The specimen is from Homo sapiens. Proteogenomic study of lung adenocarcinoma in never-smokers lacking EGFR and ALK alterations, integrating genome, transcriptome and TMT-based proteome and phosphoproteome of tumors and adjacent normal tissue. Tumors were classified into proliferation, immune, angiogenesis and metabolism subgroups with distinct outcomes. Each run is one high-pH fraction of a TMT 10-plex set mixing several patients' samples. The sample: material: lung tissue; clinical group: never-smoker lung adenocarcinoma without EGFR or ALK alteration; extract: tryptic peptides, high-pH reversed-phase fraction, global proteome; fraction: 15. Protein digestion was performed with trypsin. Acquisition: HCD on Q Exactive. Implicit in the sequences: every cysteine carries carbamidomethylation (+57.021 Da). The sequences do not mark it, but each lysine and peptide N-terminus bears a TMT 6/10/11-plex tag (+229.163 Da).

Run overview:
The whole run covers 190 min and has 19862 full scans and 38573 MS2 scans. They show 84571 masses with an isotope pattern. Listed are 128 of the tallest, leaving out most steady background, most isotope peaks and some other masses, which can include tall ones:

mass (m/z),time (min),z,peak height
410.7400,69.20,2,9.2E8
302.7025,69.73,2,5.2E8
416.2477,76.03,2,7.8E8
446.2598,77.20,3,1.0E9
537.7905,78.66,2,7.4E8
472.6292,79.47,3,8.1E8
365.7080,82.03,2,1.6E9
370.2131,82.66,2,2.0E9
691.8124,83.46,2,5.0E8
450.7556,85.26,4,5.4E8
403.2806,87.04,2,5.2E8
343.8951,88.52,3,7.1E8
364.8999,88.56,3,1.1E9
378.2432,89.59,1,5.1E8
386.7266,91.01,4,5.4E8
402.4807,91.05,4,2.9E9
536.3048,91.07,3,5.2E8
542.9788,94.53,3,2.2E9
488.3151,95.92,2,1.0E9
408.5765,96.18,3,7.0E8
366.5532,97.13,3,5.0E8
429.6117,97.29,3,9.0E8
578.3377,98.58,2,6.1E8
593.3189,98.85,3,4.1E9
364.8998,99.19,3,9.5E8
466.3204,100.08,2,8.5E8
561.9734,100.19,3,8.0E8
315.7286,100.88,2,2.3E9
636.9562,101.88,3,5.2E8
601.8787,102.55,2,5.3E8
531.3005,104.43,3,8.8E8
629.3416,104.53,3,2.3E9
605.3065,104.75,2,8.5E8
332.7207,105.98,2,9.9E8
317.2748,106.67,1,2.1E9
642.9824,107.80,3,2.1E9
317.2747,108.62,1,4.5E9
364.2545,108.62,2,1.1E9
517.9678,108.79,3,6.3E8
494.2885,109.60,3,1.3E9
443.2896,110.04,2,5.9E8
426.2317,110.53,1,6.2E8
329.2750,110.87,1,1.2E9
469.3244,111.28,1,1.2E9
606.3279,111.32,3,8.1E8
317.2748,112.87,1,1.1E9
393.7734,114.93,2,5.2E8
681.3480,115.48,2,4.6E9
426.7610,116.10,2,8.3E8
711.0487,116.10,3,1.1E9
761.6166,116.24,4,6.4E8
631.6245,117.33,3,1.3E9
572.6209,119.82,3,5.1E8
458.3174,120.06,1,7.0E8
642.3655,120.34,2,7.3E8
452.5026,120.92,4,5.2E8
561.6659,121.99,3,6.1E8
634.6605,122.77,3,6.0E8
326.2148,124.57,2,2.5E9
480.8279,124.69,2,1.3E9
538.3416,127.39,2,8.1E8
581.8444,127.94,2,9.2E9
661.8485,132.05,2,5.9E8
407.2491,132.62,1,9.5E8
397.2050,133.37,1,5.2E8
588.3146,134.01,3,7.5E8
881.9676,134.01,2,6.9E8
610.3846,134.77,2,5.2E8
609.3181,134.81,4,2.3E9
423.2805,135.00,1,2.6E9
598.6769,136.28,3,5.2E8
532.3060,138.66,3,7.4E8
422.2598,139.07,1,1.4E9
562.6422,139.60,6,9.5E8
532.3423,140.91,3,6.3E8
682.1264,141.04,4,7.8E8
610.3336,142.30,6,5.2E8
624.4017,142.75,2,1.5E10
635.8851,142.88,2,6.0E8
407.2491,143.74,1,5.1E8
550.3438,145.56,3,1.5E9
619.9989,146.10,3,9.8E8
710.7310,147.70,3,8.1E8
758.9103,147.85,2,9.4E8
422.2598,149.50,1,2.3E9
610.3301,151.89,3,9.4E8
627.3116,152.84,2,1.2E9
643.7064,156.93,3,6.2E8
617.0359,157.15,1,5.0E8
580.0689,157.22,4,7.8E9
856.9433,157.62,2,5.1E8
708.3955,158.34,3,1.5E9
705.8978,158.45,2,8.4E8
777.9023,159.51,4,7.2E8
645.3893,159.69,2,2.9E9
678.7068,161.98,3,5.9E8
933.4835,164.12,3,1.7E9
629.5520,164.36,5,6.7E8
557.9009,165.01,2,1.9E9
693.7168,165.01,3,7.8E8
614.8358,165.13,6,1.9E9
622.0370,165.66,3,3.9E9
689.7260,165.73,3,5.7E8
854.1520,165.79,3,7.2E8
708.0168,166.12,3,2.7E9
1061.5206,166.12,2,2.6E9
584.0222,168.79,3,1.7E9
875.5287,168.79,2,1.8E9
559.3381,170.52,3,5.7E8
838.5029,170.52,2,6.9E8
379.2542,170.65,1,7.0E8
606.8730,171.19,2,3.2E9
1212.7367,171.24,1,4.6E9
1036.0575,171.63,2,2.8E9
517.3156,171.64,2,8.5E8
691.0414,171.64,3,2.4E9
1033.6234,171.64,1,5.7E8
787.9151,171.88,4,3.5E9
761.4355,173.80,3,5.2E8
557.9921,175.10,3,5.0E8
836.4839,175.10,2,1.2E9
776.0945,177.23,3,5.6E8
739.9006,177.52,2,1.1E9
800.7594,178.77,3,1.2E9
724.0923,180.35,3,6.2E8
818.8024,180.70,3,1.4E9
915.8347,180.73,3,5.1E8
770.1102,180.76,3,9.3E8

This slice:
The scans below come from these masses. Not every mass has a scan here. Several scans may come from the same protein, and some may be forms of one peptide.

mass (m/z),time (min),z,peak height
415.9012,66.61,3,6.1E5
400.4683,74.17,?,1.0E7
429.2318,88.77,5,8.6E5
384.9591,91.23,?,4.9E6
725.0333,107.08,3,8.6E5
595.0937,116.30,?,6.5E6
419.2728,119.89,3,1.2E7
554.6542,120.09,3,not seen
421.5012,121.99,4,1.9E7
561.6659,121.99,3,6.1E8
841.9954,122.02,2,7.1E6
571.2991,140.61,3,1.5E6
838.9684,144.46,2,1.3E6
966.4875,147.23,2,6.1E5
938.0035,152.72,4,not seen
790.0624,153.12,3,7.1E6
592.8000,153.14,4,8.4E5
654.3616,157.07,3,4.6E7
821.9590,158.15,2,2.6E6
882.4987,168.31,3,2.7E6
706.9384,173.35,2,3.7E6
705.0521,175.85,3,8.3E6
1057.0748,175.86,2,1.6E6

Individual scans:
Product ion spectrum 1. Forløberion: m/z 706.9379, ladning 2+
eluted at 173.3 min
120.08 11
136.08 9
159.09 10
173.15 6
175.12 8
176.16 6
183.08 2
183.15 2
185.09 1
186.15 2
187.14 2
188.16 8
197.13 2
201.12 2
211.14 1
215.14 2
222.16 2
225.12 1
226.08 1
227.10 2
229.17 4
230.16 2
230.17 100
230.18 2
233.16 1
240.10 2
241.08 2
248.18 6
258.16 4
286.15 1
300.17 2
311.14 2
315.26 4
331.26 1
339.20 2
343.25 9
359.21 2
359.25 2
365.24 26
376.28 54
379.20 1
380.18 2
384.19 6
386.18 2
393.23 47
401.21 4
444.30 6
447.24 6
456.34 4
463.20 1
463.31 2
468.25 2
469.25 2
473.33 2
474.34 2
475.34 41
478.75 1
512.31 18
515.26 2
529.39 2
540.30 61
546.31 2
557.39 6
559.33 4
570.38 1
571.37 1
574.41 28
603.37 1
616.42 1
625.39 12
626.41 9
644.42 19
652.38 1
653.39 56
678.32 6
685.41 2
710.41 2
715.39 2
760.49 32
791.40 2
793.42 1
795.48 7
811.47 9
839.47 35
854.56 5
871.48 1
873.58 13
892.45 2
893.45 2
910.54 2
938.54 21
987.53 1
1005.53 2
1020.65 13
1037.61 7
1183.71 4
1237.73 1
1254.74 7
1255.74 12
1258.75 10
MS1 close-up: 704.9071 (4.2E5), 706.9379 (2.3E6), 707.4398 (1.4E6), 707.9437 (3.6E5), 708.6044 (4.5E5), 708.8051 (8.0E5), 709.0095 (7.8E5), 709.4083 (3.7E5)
Fragment annotation: y1 +K at 376.28, y2 +V at 475.34, y3 +V at 574.41, y4 +W at 760.49, y5 +L at 873.58, y6 +F at 1020.65, b1 +Y at 393.23, b2 +F at 540.30, b3 +L at 653.39, b4 +W at 839.47, b5 +V at 938.54, b6 +V at 1037.61, y1-NH3 at 359.25, y3-NH3 at 557.39, a1 at 365.24, a2 at 512.31, a3 at 625.39, a4 at 811.47, a5 at 910.54, WV-CO internal at 258.16, WV internal at 286.15, LW internal at 300.17, FLW internal at 447.24, FLWV internal at 546.31, imm. F at 120.08, imm. Y at 136.08, imm. W at 159.09, tag ion at 230.17
Best candidate: YFLWVVK (prob. 99%)

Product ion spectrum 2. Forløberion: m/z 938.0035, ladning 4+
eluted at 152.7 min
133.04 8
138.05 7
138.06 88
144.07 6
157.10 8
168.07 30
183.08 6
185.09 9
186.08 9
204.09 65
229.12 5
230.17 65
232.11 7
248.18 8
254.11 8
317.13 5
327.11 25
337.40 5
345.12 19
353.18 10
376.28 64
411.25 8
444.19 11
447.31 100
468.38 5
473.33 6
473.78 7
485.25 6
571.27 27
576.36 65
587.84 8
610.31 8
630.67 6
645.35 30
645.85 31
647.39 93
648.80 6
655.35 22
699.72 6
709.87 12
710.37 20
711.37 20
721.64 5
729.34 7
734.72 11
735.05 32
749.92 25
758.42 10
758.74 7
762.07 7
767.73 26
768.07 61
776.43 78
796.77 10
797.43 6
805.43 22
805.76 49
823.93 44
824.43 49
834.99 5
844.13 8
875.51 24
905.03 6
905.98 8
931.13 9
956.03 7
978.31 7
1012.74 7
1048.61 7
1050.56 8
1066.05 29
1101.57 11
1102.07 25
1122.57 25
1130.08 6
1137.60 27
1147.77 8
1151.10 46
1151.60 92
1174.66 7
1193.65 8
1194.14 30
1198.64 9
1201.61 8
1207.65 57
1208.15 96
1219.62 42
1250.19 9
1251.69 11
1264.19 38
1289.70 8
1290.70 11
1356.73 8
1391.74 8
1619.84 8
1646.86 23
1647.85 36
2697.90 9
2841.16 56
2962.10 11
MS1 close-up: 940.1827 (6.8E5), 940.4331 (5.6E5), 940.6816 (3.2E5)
Fragment annotation: y1 +K at 376.28, y2 +A at 447.31, y3 +E at 576.36, y4 +A at 647.39, y5 +E at 776.43, y6 +V at 875.51, y8 +SC at 1122.57, y9 +P at 1219.62, y9^2+ at 610.31, y17^2+ at 1050.56, b4^2+ at 473.78, b6 +VE at 1174.66, b6^2+ at 587.84, b7 +D at 1289.70, b7^2+ at 645.35, b8^2+ +E at 709.87, b10 +ID at 1646.86, b10^2+ at 823.93, b14^2+ at 1066.05, b15^2+ +A at 1101.57, b15^3+ at 734.72, b16^2+ +V at 1151.10, b16^3+ at 767.73, b17^2+ +I at 1207.65, b17^3+ at 805.43, b18^2+ +L at 1264.19, y5-H2O at 758.42, y9-H2O at 1201.61, b17-H2O^2+ at 1198.64, PS-CO internal at 157.10, PS internal at 185.09, VE internal at 229.12, PSC-H2O internal at 327.11, PSC internal at 345.12, PSCV internal at 444.19, DVRN internal at 485.25, imm. C(cam) at 133.04, tag ion at 230.17, b7^2+ isotope at 645.85, b8^2+ isotope at 710.37, b15^3+ isotope at 735.05, b16^3+ isotope at 768.07, b17^3+ isotope at 805.76, b10^2+ isotope at 824.43, b15^2+ isotope at 1102.07, b16^2+ isotope at 1151.60, b17^2+ isotope at 1208.15, b7 isotope at 1290.70, b10 isotope at 1647.85
Best candidate: KEETVEDEIDVRNDAVILPSCVEAEAK with an M+3 precursor (prob. 99%)

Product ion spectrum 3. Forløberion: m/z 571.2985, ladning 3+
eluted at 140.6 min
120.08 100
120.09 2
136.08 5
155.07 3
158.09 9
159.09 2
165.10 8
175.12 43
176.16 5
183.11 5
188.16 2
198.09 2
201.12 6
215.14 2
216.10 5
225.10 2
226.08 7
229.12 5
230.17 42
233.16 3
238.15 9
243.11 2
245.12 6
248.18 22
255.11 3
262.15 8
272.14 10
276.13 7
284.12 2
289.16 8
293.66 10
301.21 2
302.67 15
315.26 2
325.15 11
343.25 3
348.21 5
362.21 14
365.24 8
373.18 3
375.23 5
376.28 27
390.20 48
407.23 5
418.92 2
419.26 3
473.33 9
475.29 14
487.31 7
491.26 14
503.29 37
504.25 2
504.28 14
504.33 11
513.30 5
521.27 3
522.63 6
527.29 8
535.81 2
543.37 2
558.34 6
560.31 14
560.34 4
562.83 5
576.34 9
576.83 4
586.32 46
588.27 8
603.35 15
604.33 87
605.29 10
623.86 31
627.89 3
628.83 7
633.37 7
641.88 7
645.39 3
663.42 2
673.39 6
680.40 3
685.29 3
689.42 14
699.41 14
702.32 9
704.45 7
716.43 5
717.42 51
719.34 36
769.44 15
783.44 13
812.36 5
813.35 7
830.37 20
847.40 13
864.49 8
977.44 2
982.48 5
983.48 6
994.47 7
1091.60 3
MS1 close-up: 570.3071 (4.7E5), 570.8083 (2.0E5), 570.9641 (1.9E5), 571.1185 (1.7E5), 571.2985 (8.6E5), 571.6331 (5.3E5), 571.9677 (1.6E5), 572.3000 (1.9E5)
Fragment annotation: y1 +R at 175.12, y2 +N at 289.16, y4 +TT at 491.26, y6 +NN at 719.34, y7 +Q at 847.40, y8 +F at 994.47, b1 +C at 390.20, b2 +I at 503.29, b3 +T at 604.33, b4 +L at 717.42, b5 +F at 864.49, y1-NH3 at 158.09, y2-NH3 at 272.14, y3-NH3 at 373.18, y5-NH3 at 588.27, y6-NH3 at 702.32, y7-NH3 at 830.37, y8-NH3 at 977.44, b3-H2O at 586.32, b4-H2O at 699.41, a1 at 362.21, a2 at 475.29, a3 at 576.34, a4 at 689.42, NT-H2O internal at 198.09, IT internal at 215.14, NT internal at 216.10, QN internal at 243.11, FQ internal at 276.13, imm. F at 120.08, tag ion at 230.17
Best candidate: CITLFQNNTTNR with an M+1 precursor (prob. 99%)

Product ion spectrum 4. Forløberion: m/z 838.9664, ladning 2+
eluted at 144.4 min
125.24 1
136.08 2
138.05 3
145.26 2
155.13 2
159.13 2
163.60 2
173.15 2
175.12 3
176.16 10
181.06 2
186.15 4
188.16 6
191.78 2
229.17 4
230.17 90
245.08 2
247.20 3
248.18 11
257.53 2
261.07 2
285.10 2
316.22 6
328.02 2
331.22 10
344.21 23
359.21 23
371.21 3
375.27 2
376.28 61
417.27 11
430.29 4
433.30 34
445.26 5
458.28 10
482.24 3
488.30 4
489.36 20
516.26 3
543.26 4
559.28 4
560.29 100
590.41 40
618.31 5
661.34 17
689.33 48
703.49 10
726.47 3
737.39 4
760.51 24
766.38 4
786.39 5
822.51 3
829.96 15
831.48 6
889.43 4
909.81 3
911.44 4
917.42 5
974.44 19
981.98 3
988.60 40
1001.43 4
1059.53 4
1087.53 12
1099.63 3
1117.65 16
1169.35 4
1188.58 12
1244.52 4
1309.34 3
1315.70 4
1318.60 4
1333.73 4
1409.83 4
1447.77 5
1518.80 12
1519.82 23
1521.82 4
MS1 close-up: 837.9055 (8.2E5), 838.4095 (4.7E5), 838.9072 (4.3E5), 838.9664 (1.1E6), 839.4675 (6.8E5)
Fragment annotation: y1 +K at 376.28, y2 +L at 489.36, y3 +T at 590.41, y4 +I at 703.49, y5 +G at 760.51, y7 +PM at 988.60, y8 +E at 1117.65, y10 +TD at 1333.73, b1 +N at 344.21, b2 +T at 445.26, b3 +D at 560.29, b4 +E at 689.33, b5 +P at 786.39, b6 +M at 917.42, b7 +G at 974.44, b8 +I at 1087.53, b9 +T at 1188.58, y8-H2O at 1099.63, b3-NH3 at 543.26, a1 at 316.22, a2 at 417.27, a4 at 661.34, a6 at 889.43, a8 at 1059.53, precursor-H2O^2+ at 829.96, DE internal at 245.08, tag ion at 230.17
Best candidate: NTDEPMGITLK (prob. 99%)

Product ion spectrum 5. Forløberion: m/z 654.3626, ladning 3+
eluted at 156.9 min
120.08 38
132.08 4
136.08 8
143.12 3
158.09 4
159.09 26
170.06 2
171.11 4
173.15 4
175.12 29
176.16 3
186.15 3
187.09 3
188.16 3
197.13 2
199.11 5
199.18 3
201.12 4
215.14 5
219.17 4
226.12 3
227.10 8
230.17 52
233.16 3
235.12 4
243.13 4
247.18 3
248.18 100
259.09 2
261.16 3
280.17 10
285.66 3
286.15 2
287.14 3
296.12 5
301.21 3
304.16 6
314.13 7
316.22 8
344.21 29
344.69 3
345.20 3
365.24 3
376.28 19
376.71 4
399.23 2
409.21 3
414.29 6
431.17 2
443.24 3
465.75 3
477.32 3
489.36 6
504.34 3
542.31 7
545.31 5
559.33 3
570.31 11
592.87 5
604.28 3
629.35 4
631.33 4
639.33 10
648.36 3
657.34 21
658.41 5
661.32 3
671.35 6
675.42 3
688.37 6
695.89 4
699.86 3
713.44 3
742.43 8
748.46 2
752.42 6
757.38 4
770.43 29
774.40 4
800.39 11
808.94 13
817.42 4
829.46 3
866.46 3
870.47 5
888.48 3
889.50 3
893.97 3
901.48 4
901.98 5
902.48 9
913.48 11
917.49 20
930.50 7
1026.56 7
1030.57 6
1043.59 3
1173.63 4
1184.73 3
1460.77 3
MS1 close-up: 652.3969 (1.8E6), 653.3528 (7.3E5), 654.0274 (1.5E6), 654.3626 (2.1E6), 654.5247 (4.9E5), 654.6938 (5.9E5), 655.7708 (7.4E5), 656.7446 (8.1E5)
Fragment annotation: y1 +R at 175.12, y2 +E at 304.16, y4 +VR at 559.33, y4^2+ at 280.17, y5 +E at 688.37, y5^2+ at 344.69, y6 +E at 817.42, y6^2+ at 409.21, y7 +L at 930.50, y7^2+ at 465.75, y8 +L at 1043.59, y11^2+ +SLF at 695.89, y13^2+ +PE at 808.94, b1 +N at 344.21, b3 +PE at 570.31, b4 +S at 657.34, b5 +L at 770.43, b6 +F at 917.49, b7 +L at 1030.57, y1-NH3 at 158.09, y2-H2O at 286.15, y2-NH3 at 287.14, y3-NH3 at 443.24, y5-NH3 at 671.35, y6-NH3 at 800.39, y7-NH3 at 913.48, y8-NH3 at 1026.56, y9-NH3 at 1173.63, b4-H2O at 639.33, b5-H2O at 752.42, a1 at 316.22, a4 at 629.35, a5 at 742.43, a6 at 889.50, precursor-NH3^3+ at 648.36, PE-CO internal at 199.11, SL internal at 201.12, LE-CO internal at 215.14, PE internal at 227.10, LF-CO internal at 233.16, LE internal at 243.13, EE internal at 259.09, LF internal at 261.16, PES-H2O internal at 296.12, PES internal at 314.13, imm. F at 120.08, tag ion at 230.17, y5^2+ isotope at 345.20
Best candidate: NPESLFLLEEVRER with an M+1 precursor (prob. 99%)

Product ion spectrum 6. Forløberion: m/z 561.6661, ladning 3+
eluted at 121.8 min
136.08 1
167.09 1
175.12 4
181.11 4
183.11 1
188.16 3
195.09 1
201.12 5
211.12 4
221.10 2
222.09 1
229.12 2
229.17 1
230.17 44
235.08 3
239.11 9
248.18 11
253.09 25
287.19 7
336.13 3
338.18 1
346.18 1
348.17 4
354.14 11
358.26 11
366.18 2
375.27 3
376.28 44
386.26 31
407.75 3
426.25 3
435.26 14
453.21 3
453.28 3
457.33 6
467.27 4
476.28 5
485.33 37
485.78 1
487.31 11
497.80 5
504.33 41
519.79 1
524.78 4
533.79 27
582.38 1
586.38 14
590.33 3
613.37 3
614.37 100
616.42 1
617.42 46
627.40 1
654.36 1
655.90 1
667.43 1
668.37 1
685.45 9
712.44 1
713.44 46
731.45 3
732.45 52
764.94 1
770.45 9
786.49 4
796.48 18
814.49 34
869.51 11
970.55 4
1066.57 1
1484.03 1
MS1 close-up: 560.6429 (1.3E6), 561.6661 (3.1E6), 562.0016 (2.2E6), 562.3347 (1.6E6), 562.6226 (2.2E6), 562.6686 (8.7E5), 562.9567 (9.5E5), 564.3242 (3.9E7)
Fragment annotation: y1 +K at 376.28, y2 +Q at 504.33, y3 +L at 617.42, y4 +D at 732.45, y5 +H at 869.51, y5^2+ at 435.26, y6 +T at 970.55, y6^2+ at 485.78, b1 +G at 287.19, b2 +V at 386.26, b3 +V at 485.33, b4 +E at 614.37, b5 +V at 713.44, b6 +T at 814.49, b7^2+ +H at 476.28, b8 +D at 1066.57, b8^2+ at 533.79, b9^2+ +L at 590.33, b10^2+ +Q at 654.36, y2-NH3 at 487.31, y5-H2O^2+ at 426.25, b6-H2O at 796.48, b7-H2O^2+ at 467.27, b8-H2O^2+ at 524.78, a2 at 358.26, a3 at 457.33, a4 at 586.38, a5 at 685.45, a6 at 786.49, VT-H2O internal at 183.11, VT internal at 201.12, TH-CO internal at 211.12, TH-H2O internal at 221.10, VE internal at 229.12, TH internal at 239.11, HD internal at 253.09, THD-H2O internal at 336.13, VTH internal at 338.18, THD internal at 354.14, HDL internal at 366.18, VTHD internal at 453.21, tag ion at 230.17
Best candidate: GVVEVTHDLQK (prob. 99%)

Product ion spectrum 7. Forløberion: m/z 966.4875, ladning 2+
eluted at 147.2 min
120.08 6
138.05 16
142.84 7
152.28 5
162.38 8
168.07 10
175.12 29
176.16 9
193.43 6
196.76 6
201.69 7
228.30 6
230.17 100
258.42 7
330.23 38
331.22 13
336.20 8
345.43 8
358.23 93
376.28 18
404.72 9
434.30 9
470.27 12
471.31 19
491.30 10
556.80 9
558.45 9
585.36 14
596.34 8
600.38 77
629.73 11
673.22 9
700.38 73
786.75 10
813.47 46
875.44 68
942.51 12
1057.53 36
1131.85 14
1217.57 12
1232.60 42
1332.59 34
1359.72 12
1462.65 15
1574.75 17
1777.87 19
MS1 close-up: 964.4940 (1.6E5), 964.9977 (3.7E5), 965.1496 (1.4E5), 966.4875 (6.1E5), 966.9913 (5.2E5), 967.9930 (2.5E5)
Fragment annotation: y1 +R at 175.12, y5 at 600.38, y7 +CD at 875.44, y10 +IED at 1232.60, y13 +LND at 1574.75, b1 +Q at 358.23, b2 +L at 471.31, b3 +N at 585.36, b4 +D at 700.38, b5 +I at 813.47, b6 +E at 942.51, b7 +D at 1057.53, b8 +C at 1217.57, b9 +D at 1332.59, y4-NH3 at 470.27, a1 at 330.23, tag ion at 230.17
Best candidate: QLNDIEDCDLNVVR (prob. 99%)

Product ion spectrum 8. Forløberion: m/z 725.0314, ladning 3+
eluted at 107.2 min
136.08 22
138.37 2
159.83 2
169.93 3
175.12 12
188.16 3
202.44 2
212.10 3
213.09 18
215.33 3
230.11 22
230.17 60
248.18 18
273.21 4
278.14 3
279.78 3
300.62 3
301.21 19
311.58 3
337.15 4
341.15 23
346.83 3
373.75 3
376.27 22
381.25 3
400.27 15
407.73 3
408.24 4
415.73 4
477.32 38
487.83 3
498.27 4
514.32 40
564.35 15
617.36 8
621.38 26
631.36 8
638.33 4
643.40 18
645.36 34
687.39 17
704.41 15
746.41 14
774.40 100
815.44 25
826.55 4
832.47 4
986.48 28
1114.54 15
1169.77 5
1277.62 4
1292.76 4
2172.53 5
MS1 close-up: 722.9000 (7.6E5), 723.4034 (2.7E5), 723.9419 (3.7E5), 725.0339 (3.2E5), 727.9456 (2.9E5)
Fragment annotation: y1 +K at 376.27, y2 +T at 477.32, y3 +S at 564.35, y4 +G at 621.38, b1 +A at 301.21, b2 +V at 400.27, b3 +N at 514.32, b4 +M at 645.36, b5 +E at 774.40, b7 +PD at 986.48, b8 +Q at 1114.54, y5-CH4SO at 704.41, y6-CH4SO at 832.47, a1 at 273.21, a4 at 617.36, a5 at 746.41, PD internal at 213.09, PDQ internal at 341.15, imm. Y at 136.08, tag ion at 230.17
Best candidate: AVNMEPDQYQM[+15.9949]GSTK (prob. 90%)

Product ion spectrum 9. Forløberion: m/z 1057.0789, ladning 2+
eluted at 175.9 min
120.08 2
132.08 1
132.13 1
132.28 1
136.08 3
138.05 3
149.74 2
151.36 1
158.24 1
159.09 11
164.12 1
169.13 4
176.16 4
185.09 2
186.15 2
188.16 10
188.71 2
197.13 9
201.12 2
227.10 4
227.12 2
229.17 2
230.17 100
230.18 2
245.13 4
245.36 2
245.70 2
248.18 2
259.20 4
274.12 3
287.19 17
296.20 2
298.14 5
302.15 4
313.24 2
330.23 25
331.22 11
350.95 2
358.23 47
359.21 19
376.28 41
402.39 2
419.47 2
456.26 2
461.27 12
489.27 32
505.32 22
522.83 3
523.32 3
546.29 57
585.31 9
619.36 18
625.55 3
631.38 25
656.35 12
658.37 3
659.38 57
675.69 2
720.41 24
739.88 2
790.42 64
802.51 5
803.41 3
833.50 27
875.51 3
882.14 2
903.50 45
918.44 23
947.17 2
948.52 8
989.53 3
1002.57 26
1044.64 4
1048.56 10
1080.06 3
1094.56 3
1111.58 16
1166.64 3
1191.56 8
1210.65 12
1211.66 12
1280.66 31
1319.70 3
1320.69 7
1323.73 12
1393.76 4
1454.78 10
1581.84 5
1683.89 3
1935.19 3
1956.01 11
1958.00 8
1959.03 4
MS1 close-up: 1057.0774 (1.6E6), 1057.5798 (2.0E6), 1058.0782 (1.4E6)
Fragment annotation: y1 +K at 376.28, y2 +E at 505.32, y3 +N at 619.36, y4 +T at 720.41, y5 +I at 833.50, y6 +D at 948.52, y7 +Y at 1111.58, y8 +V at 1210.65, y9 +L at 1323.73, y10 +M at 1454.78, b1 +G at 287.19, b2 +A at 358.23, b3 +M at 489.27, b4 +G at 546.29, b5 +I at 659.38, b6 +M at 790.42, b7 +L at 903.50, b8 +V at 1002.57, b10 +YD at 1280.66, y7-NH3 at 1094.56, a1 at 259.20, a2 at 330.23, a3 at 461.27, a5 at 631.38, a7 at 875.51, precursor-NH3^2+ at 1048.56, IM internal at 245.13, MGI internal at 302.15, imm. Y at 136.08, tag ion at 230.17, y8 isotope at 1211.66
Best candidate: GAMGIMLVYDITNEK (prob. 99%)

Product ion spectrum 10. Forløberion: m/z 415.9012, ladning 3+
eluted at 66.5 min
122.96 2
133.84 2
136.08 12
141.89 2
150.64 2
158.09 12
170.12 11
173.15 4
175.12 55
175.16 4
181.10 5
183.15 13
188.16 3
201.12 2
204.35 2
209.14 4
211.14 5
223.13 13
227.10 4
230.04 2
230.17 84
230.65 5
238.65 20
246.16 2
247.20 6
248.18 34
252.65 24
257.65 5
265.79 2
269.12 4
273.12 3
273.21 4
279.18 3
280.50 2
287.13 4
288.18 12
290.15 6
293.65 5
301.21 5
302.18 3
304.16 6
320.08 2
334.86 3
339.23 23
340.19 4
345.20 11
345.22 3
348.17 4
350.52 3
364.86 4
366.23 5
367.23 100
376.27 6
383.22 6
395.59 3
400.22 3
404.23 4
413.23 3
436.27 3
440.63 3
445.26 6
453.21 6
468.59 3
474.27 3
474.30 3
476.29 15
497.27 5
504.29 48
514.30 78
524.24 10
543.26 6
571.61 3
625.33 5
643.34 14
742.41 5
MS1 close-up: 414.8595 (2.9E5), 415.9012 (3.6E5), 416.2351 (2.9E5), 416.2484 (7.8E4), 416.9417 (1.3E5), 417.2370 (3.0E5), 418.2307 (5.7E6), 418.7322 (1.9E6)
Fragment annotation: y1 +R at 175.12, y2 +E at 304.16, y4 +PL at 514.30, y4^2+ at 257.65, y5 +E at 643.34, y6 +V at 742.41, b1 +H at 367.23, b2 +H at 504.29, b2^2+ at 252.65, b3^2+ +V at 302.18, y1-NH3 at 158.09, y2-NH3 at 287.13, y3-NH3 at 400.22, y4-NH3 at 497.27, y5-H2O at 625.33, a1 at 339.23, a2 at 476.29, PL-CO internal at 183.15, PL internal at 211.14, EP internal at 227.10, EPL internal at 340.19, tag ion at 230.17
Best candidate: HHVEPLER (prob. 99%)

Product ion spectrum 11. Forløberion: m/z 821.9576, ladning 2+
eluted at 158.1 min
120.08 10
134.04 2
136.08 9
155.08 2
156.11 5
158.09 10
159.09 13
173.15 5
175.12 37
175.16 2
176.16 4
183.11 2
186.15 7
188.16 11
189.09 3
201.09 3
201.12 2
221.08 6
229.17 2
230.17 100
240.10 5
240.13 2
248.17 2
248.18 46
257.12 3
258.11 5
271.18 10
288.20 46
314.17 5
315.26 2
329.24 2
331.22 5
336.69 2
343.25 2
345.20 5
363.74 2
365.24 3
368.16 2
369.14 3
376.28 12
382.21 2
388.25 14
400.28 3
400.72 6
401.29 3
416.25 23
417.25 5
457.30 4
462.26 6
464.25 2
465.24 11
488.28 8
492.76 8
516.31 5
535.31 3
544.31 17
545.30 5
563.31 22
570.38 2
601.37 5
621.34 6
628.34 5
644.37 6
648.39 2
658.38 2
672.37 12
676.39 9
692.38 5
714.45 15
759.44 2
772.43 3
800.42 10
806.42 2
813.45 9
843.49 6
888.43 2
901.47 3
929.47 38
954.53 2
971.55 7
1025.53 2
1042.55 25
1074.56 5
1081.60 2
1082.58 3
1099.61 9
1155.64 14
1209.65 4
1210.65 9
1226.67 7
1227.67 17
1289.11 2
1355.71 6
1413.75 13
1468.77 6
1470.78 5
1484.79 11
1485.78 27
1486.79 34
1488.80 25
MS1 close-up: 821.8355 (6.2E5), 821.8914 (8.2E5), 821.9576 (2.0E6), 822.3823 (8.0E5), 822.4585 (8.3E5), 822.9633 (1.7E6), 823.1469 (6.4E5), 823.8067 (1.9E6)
Fragment annotation: y1 +R at 175.12, y2 +L at 288.20, y3 +E at 417.25, y4 +A at 488.28, y5 +I at 601.37, y6 +L at 714.45, y7 +E at 843.49, y8 +Q at 971.55, y9 +Q at 1099.61, y10 +Q at 1227.67, b1 +W at 416.25, b2 +Q at 544.31, b3 +Q at 672.37, b4 +Q at 800.42, b5 +E at 929.47, b6 +L at 1042.55, b7 +I at 1155.64, b8 +A at 1226.67, b9 +E at 1355.71, y1-NH3 at 158.09, y2-NH3 at 271.18, y8-NH3 at 954.53, y9-H2O at 1081.60, y9-NH3 at 1082.58, y10-NH3 at 1210.65, b6-NH3 at 1025.53, b8-NH3 at 1209.65, a1 at 388.25, a2 at 516.31, a3 at 644.37, a4 at 772.43, a5 at 901.47, precursor-NH3^2+ at 813.45, AE internal at 201.09, QE-H2O internal at 240.10, QQ internal at 257.12, QE internal at 258.11, IAE internal at 314.17, imm. W at 159.09, tag ion at 230.17
Best candidate: WQQQELIAELR (prob. 99%)

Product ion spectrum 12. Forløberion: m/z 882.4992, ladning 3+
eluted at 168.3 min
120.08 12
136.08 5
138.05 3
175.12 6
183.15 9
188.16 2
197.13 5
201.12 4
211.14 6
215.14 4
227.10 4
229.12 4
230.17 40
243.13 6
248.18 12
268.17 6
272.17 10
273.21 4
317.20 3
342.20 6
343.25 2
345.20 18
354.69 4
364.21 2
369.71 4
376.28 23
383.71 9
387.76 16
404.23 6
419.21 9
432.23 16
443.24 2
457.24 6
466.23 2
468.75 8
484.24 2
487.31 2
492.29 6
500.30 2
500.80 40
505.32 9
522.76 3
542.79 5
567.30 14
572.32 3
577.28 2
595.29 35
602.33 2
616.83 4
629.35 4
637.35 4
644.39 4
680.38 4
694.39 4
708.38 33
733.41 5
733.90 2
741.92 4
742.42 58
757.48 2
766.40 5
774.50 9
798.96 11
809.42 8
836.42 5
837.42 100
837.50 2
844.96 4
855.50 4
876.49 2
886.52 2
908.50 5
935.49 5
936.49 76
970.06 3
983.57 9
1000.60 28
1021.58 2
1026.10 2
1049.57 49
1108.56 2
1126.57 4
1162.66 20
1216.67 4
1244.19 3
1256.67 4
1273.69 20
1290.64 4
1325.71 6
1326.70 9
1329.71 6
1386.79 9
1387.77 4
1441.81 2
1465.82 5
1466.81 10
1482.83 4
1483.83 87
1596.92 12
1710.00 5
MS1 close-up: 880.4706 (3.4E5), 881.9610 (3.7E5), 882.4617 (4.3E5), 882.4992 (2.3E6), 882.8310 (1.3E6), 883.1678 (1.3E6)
Fragment annotation: y1 +K at 376.28, y2 +E at 505.32, y4 +LR at 774.50, y4^2+ at 387.76, y6 +PE at 1000.60, y6^2+ at 500.80, y8 +SE at 1216.67, y9 +G at 1273.69, y9^2+ at 637.35, y10 +L at 1386.79, y11 +P at 1483.83, y11^2+ at 742.42, y12 +L at 1596.92, y12^2+ at 798.96, y13 +L at 1710.00, y13^2+ at 855.50, y16^2+ +IEV at 1026.10, b1 +D at 345.20, b2 +S at 432.23, b3 +Y at 595.29, b4 +I at 708.38, b5 +E at 837.42, b6 +V at 936.49, b7 +L at 1049.57, b8 +L at 1162.66, y2-H2O at 487.31, y3-NH3 at 644.39, y4-NH3 at 757.48, y5-NH3 at 886.52, y6-NH3 at 983.57, y6-NH3^2+ at 492.29, y9-NH3 at 1256.67, y11-H2O at 1465.82, y11-NH3 at 1466.81, y11-H2O^2+ at 733.41, y11-NH3^2+ at 733.90, b3-H2O at 577.28, a1 at 317.20, a2 at 404.23, a3 at 567.30, a4 at 680.38, a5 at 809.42, a6 at 908.50, a7 at 1021.58, precursor-H2O^3+ at 876.49, LP-CO internal at 183.15, EV-CO internal at 201.12, LP internal at 211.14, IE-CO internal at 215.14, EP internal at 227.10, EV internal at 229.12, IE internal at 243.13, PLG internal at 268.17, IEV internal at 342.20, PLGSE internal at 484.24, imm. Y at 136.08, tag ion at 230.17
Best candidate: DSYIEVLLPLGSEPELREK (prob. 99%)

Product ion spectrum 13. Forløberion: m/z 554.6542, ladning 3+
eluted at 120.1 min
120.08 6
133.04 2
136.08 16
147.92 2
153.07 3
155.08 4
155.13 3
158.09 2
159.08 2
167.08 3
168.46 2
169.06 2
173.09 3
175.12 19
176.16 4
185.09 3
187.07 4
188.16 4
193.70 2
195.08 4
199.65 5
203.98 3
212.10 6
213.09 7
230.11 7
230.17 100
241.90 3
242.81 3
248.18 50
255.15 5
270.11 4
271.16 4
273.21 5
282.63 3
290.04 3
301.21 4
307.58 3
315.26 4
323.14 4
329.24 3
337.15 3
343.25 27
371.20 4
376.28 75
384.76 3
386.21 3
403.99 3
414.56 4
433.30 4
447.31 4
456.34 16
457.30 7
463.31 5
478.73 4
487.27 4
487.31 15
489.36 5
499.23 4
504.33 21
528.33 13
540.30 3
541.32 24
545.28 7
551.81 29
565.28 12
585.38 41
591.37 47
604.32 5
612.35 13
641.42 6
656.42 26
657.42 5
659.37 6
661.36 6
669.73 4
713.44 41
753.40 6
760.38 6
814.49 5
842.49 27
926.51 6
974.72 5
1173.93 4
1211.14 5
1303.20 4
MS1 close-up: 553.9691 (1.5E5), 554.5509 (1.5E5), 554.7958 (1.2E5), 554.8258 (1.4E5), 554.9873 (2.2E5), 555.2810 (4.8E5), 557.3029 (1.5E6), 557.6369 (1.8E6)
Fragment annotation: y1 +K at 376.28, y2 +Q at 504.33, y3 +S at 591.37, b1 +L at 343.25, b2 +I at 456.34, b3 +E at 585.38, b4 +A at 656.42, b5 +G at 713.44, b6 +E at 842.49, y2-NH3 at 487.31, a1 at 315.26, a6 at 814.49, tag ion at 230.17
Best candidate: LIEAGETQSQK (prob. 99%)

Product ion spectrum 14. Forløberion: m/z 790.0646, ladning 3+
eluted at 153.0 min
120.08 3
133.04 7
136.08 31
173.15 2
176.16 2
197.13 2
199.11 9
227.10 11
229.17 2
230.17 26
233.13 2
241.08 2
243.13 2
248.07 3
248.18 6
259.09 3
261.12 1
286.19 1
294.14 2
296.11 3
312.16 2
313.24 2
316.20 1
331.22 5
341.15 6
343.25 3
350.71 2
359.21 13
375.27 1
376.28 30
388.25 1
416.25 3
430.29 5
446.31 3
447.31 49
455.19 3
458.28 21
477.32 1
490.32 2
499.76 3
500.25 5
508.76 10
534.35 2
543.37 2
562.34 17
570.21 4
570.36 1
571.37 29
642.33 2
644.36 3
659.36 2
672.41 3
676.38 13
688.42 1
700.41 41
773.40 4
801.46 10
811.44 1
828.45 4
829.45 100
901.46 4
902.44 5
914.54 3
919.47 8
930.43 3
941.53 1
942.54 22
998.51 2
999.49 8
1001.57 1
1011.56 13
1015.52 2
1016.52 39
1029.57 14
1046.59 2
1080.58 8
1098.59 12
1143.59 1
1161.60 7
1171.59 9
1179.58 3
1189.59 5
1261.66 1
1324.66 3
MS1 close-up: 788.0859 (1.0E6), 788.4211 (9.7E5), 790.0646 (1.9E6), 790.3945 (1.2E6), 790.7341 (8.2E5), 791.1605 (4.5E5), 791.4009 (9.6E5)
Fragment annotation: y1 +K at 376.28, y2 +A at 447.31, y3 +D at 562.34, y4 +N at 676.38, y6 +EN at 919.47, y7 +P at 1016.52, y7^2+ at 508.76, y8 +Y at 1179.58, b1 +E at 359.21, b2 +V at 458.28, b3 +L at 571.37, b4 +E at 700.41, b5 +E at 829.45, b6 +I at 942.54, b7 +S at 1029.57, b8 +C at 1189.59, y4-NH3 at 659.36, y5-NH3 at 773.40, y6-H2O at 901.46, y6-NH3 at 902.44, y7-H2O at 998.51, y7-NH3 at 999.49, y7-H2O^2+ at 499.76, y7-NH3^2+ at 500.25, b5-H2O at 811.44, b7-H2O at 1011.56, b8-H2O at 1171.59, a1 at 331.22, a2 at 430.29, a3 at 543.37, a4 at 672.41, a5 at 801.46, a6 at 914.54, a7 at 1001.57, a8 at 1161.60, PE-CO internal at 199.11, PE internal at 227.10, YP-CO internal at 233.13, EE-H2O internal at 241.08, LE internal at 243.13, SC internal at 248.07, EE internal at 259.09, YP internal at 261.12, PEN internal at 341.15, PENN internal at 455.19, PENND internal at 570.21, imm. C(cam) at 133.04, imm. Y at 136.08, tag ion at 230.17
Best candidate: EVLEEISCYPENNDAK (prob. 99%)

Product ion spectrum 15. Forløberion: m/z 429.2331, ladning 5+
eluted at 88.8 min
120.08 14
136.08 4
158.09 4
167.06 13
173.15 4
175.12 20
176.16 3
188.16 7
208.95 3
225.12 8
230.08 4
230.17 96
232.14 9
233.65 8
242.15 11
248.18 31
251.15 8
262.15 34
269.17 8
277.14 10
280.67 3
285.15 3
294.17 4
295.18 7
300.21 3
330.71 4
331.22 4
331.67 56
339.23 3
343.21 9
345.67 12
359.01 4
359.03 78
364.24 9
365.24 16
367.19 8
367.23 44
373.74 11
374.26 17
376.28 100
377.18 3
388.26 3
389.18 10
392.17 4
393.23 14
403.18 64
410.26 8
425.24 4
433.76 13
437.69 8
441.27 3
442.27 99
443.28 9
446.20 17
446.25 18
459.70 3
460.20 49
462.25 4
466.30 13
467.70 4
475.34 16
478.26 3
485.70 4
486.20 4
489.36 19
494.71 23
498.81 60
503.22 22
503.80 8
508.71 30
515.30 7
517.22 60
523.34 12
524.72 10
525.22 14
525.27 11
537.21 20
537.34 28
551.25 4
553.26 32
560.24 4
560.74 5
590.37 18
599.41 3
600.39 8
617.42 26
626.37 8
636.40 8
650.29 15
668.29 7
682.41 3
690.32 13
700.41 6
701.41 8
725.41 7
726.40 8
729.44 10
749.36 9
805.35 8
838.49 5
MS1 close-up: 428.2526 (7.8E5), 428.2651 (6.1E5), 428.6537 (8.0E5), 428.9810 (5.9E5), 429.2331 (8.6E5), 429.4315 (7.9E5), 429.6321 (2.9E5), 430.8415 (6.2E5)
Fragment annotation: y1 +K at 376.28, y2 +V at 475.34, y3 +D at 590.37, y4^2+ +R at 373.74, y5^2+ +H at 442.27, y5^3+ at 295.18, y6^2+ +I at 498.81, b1 +Y at 393.23, b2 +C at 553.26, b3 +H at 690.32, b3^2+ at 345.67, b4 +D at 805.35, b4^2+ at 403.18, b5^2+ +N at 460.20, b6^2+ +N at 517.22, y4-NH3 at 729.44, y5-NH3^2+ at 433.76, b6-NH3^2+ at 508.71, a1 at 365.24, a2 at 525.27, DN internal at 230.08, IH internal at 251.15, HR internal at 294.17, IIH internal at 364.24, imm. Y at 136.08, tag ion at 230.17
Best candidate: YCHDNNIIHRDVK (prob. 99%)

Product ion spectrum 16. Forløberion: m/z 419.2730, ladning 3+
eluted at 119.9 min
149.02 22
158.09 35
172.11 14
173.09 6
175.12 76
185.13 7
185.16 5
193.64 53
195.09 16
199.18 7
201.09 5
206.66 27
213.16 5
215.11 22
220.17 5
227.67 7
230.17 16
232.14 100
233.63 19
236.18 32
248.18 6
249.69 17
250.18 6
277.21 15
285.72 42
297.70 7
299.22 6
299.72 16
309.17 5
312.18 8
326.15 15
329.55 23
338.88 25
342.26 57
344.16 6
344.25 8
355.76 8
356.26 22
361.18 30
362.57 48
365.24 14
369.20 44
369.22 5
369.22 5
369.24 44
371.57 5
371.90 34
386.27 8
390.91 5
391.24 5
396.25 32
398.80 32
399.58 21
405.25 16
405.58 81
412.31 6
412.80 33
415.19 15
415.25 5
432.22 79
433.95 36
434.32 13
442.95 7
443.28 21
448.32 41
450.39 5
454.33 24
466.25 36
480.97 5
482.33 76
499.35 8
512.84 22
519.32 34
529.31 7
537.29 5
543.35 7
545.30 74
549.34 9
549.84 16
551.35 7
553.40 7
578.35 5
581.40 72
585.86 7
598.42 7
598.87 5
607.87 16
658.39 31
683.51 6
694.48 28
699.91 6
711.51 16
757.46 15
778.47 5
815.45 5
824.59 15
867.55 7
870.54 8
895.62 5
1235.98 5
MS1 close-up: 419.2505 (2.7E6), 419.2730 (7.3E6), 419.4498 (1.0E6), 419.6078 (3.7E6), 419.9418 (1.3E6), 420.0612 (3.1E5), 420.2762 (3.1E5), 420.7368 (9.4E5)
Fragment annotation: y1 +R at 175.12, y2 +G at 232.14, y3 +E at 361.18, y4 +A at 432.22, y5 +L at 545.30, y6 +L at 658.39, y7 +V at 757.46, y8 +I at 870.54, b1 +R at 386.27, b1^2+ at 193.64, b2^2+ +I at 250.18, b3 +V at 598.42, b3^2+ at 299.72, b4 +L at 711.51, b4^2+ at 356.26, b5 +L at 824.59, b5^2+ at 412.80, b6 +A at 895.62, b6^2+ at 448.32, b7^2+ +E at 512.84, y1-NH3 at 158.09, y2-NH3 at 215.11, y3-NH3 at 344.16, y4-NH3 at 415.19, b2-NH3 at 482.33, b3-NH3 at 581.40, b4-NH3 at 694.48, a4 at 683.51, AE-CO internal at 173.09, LA internal at 185.13, IV-CO internal at 185.16, AE internal at 201.09, IV internal at 213.16, tag ion at 230.17
Best candidate: RIVLLAEGR (prob. 99%)

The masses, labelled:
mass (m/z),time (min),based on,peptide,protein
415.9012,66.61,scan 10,HHVEPLER,SERPINH1
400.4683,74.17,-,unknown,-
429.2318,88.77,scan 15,YCHDNNIIHRDVK,CASK
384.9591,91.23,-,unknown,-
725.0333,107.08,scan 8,AVNMEPDQYQM[+15.9949]GSTK,MYO1F
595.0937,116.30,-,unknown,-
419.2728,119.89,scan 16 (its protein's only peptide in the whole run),RIVLLAEGR,AHCYL2 (rests on one peptide)
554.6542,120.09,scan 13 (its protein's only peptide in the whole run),LIEAGETQSQK,TBC1D31 (rests on one peptide)
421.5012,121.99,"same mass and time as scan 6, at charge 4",GVVEVTHDLQK,SERPINH1
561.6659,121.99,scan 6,GVVEVTHDLQK,SERPINH1
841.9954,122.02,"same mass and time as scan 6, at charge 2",GVVEVTHDLQK,SERPINH1
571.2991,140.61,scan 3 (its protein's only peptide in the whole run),CITLFQNNTTNR with an M+1 precursor,PRKD2 (rests on one peptide)
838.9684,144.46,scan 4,NTDEPMGITLK,CASK
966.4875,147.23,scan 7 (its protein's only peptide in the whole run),QLNDIEDCDLNVVR,REL (rests on one peptide)
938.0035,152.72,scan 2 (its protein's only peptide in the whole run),KEETVEDEIDVRNDAVILPSCVEAEAK with an M+3 precursor,MORC3 (rests on one peptide)
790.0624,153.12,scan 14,EVLEEISCYPENNDAK,CASK
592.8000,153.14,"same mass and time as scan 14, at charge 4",EVLEEISCYPENNDAK,CASK
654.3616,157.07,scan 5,NPESLFLLEEVRER with an M+1 precursor,MYO1F
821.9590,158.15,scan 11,WQQQELIAELR,FMNL3
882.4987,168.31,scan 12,DSYIEVLLPLGSEPELREK,ACOT9
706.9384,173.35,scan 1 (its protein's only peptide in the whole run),YFLWVVK,GRB2 (rests on one peptide)
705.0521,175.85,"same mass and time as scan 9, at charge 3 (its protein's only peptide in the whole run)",GAMGIMLVYDITNEK,RAB8B (or a close relative) (rests on one peptide)
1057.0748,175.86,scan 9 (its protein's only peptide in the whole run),GAMGIMLVYDITNEK,RAB8B (or a close relative) (rests on one peptide)

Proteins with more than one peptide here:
- Scans 4, 14 and 15: 3 peptides of Peripheral plasma membrane protein CASK (CASK, O14936). These scans cover residues 131-143, 411-426 and 496-506 of its 926 residues.
- Scans 5 and 8: 2 peptides of Unconventional myosin-If (MYO1F, O00160). These scans cover residues 659-673 and 678-691 of its 1098 residues.
- Scans 6 and 10: 2 peptides of Serpin H1 (SERPINH1, P50454). These scans cover residues 273-280 and 309-319 of its 418 residues.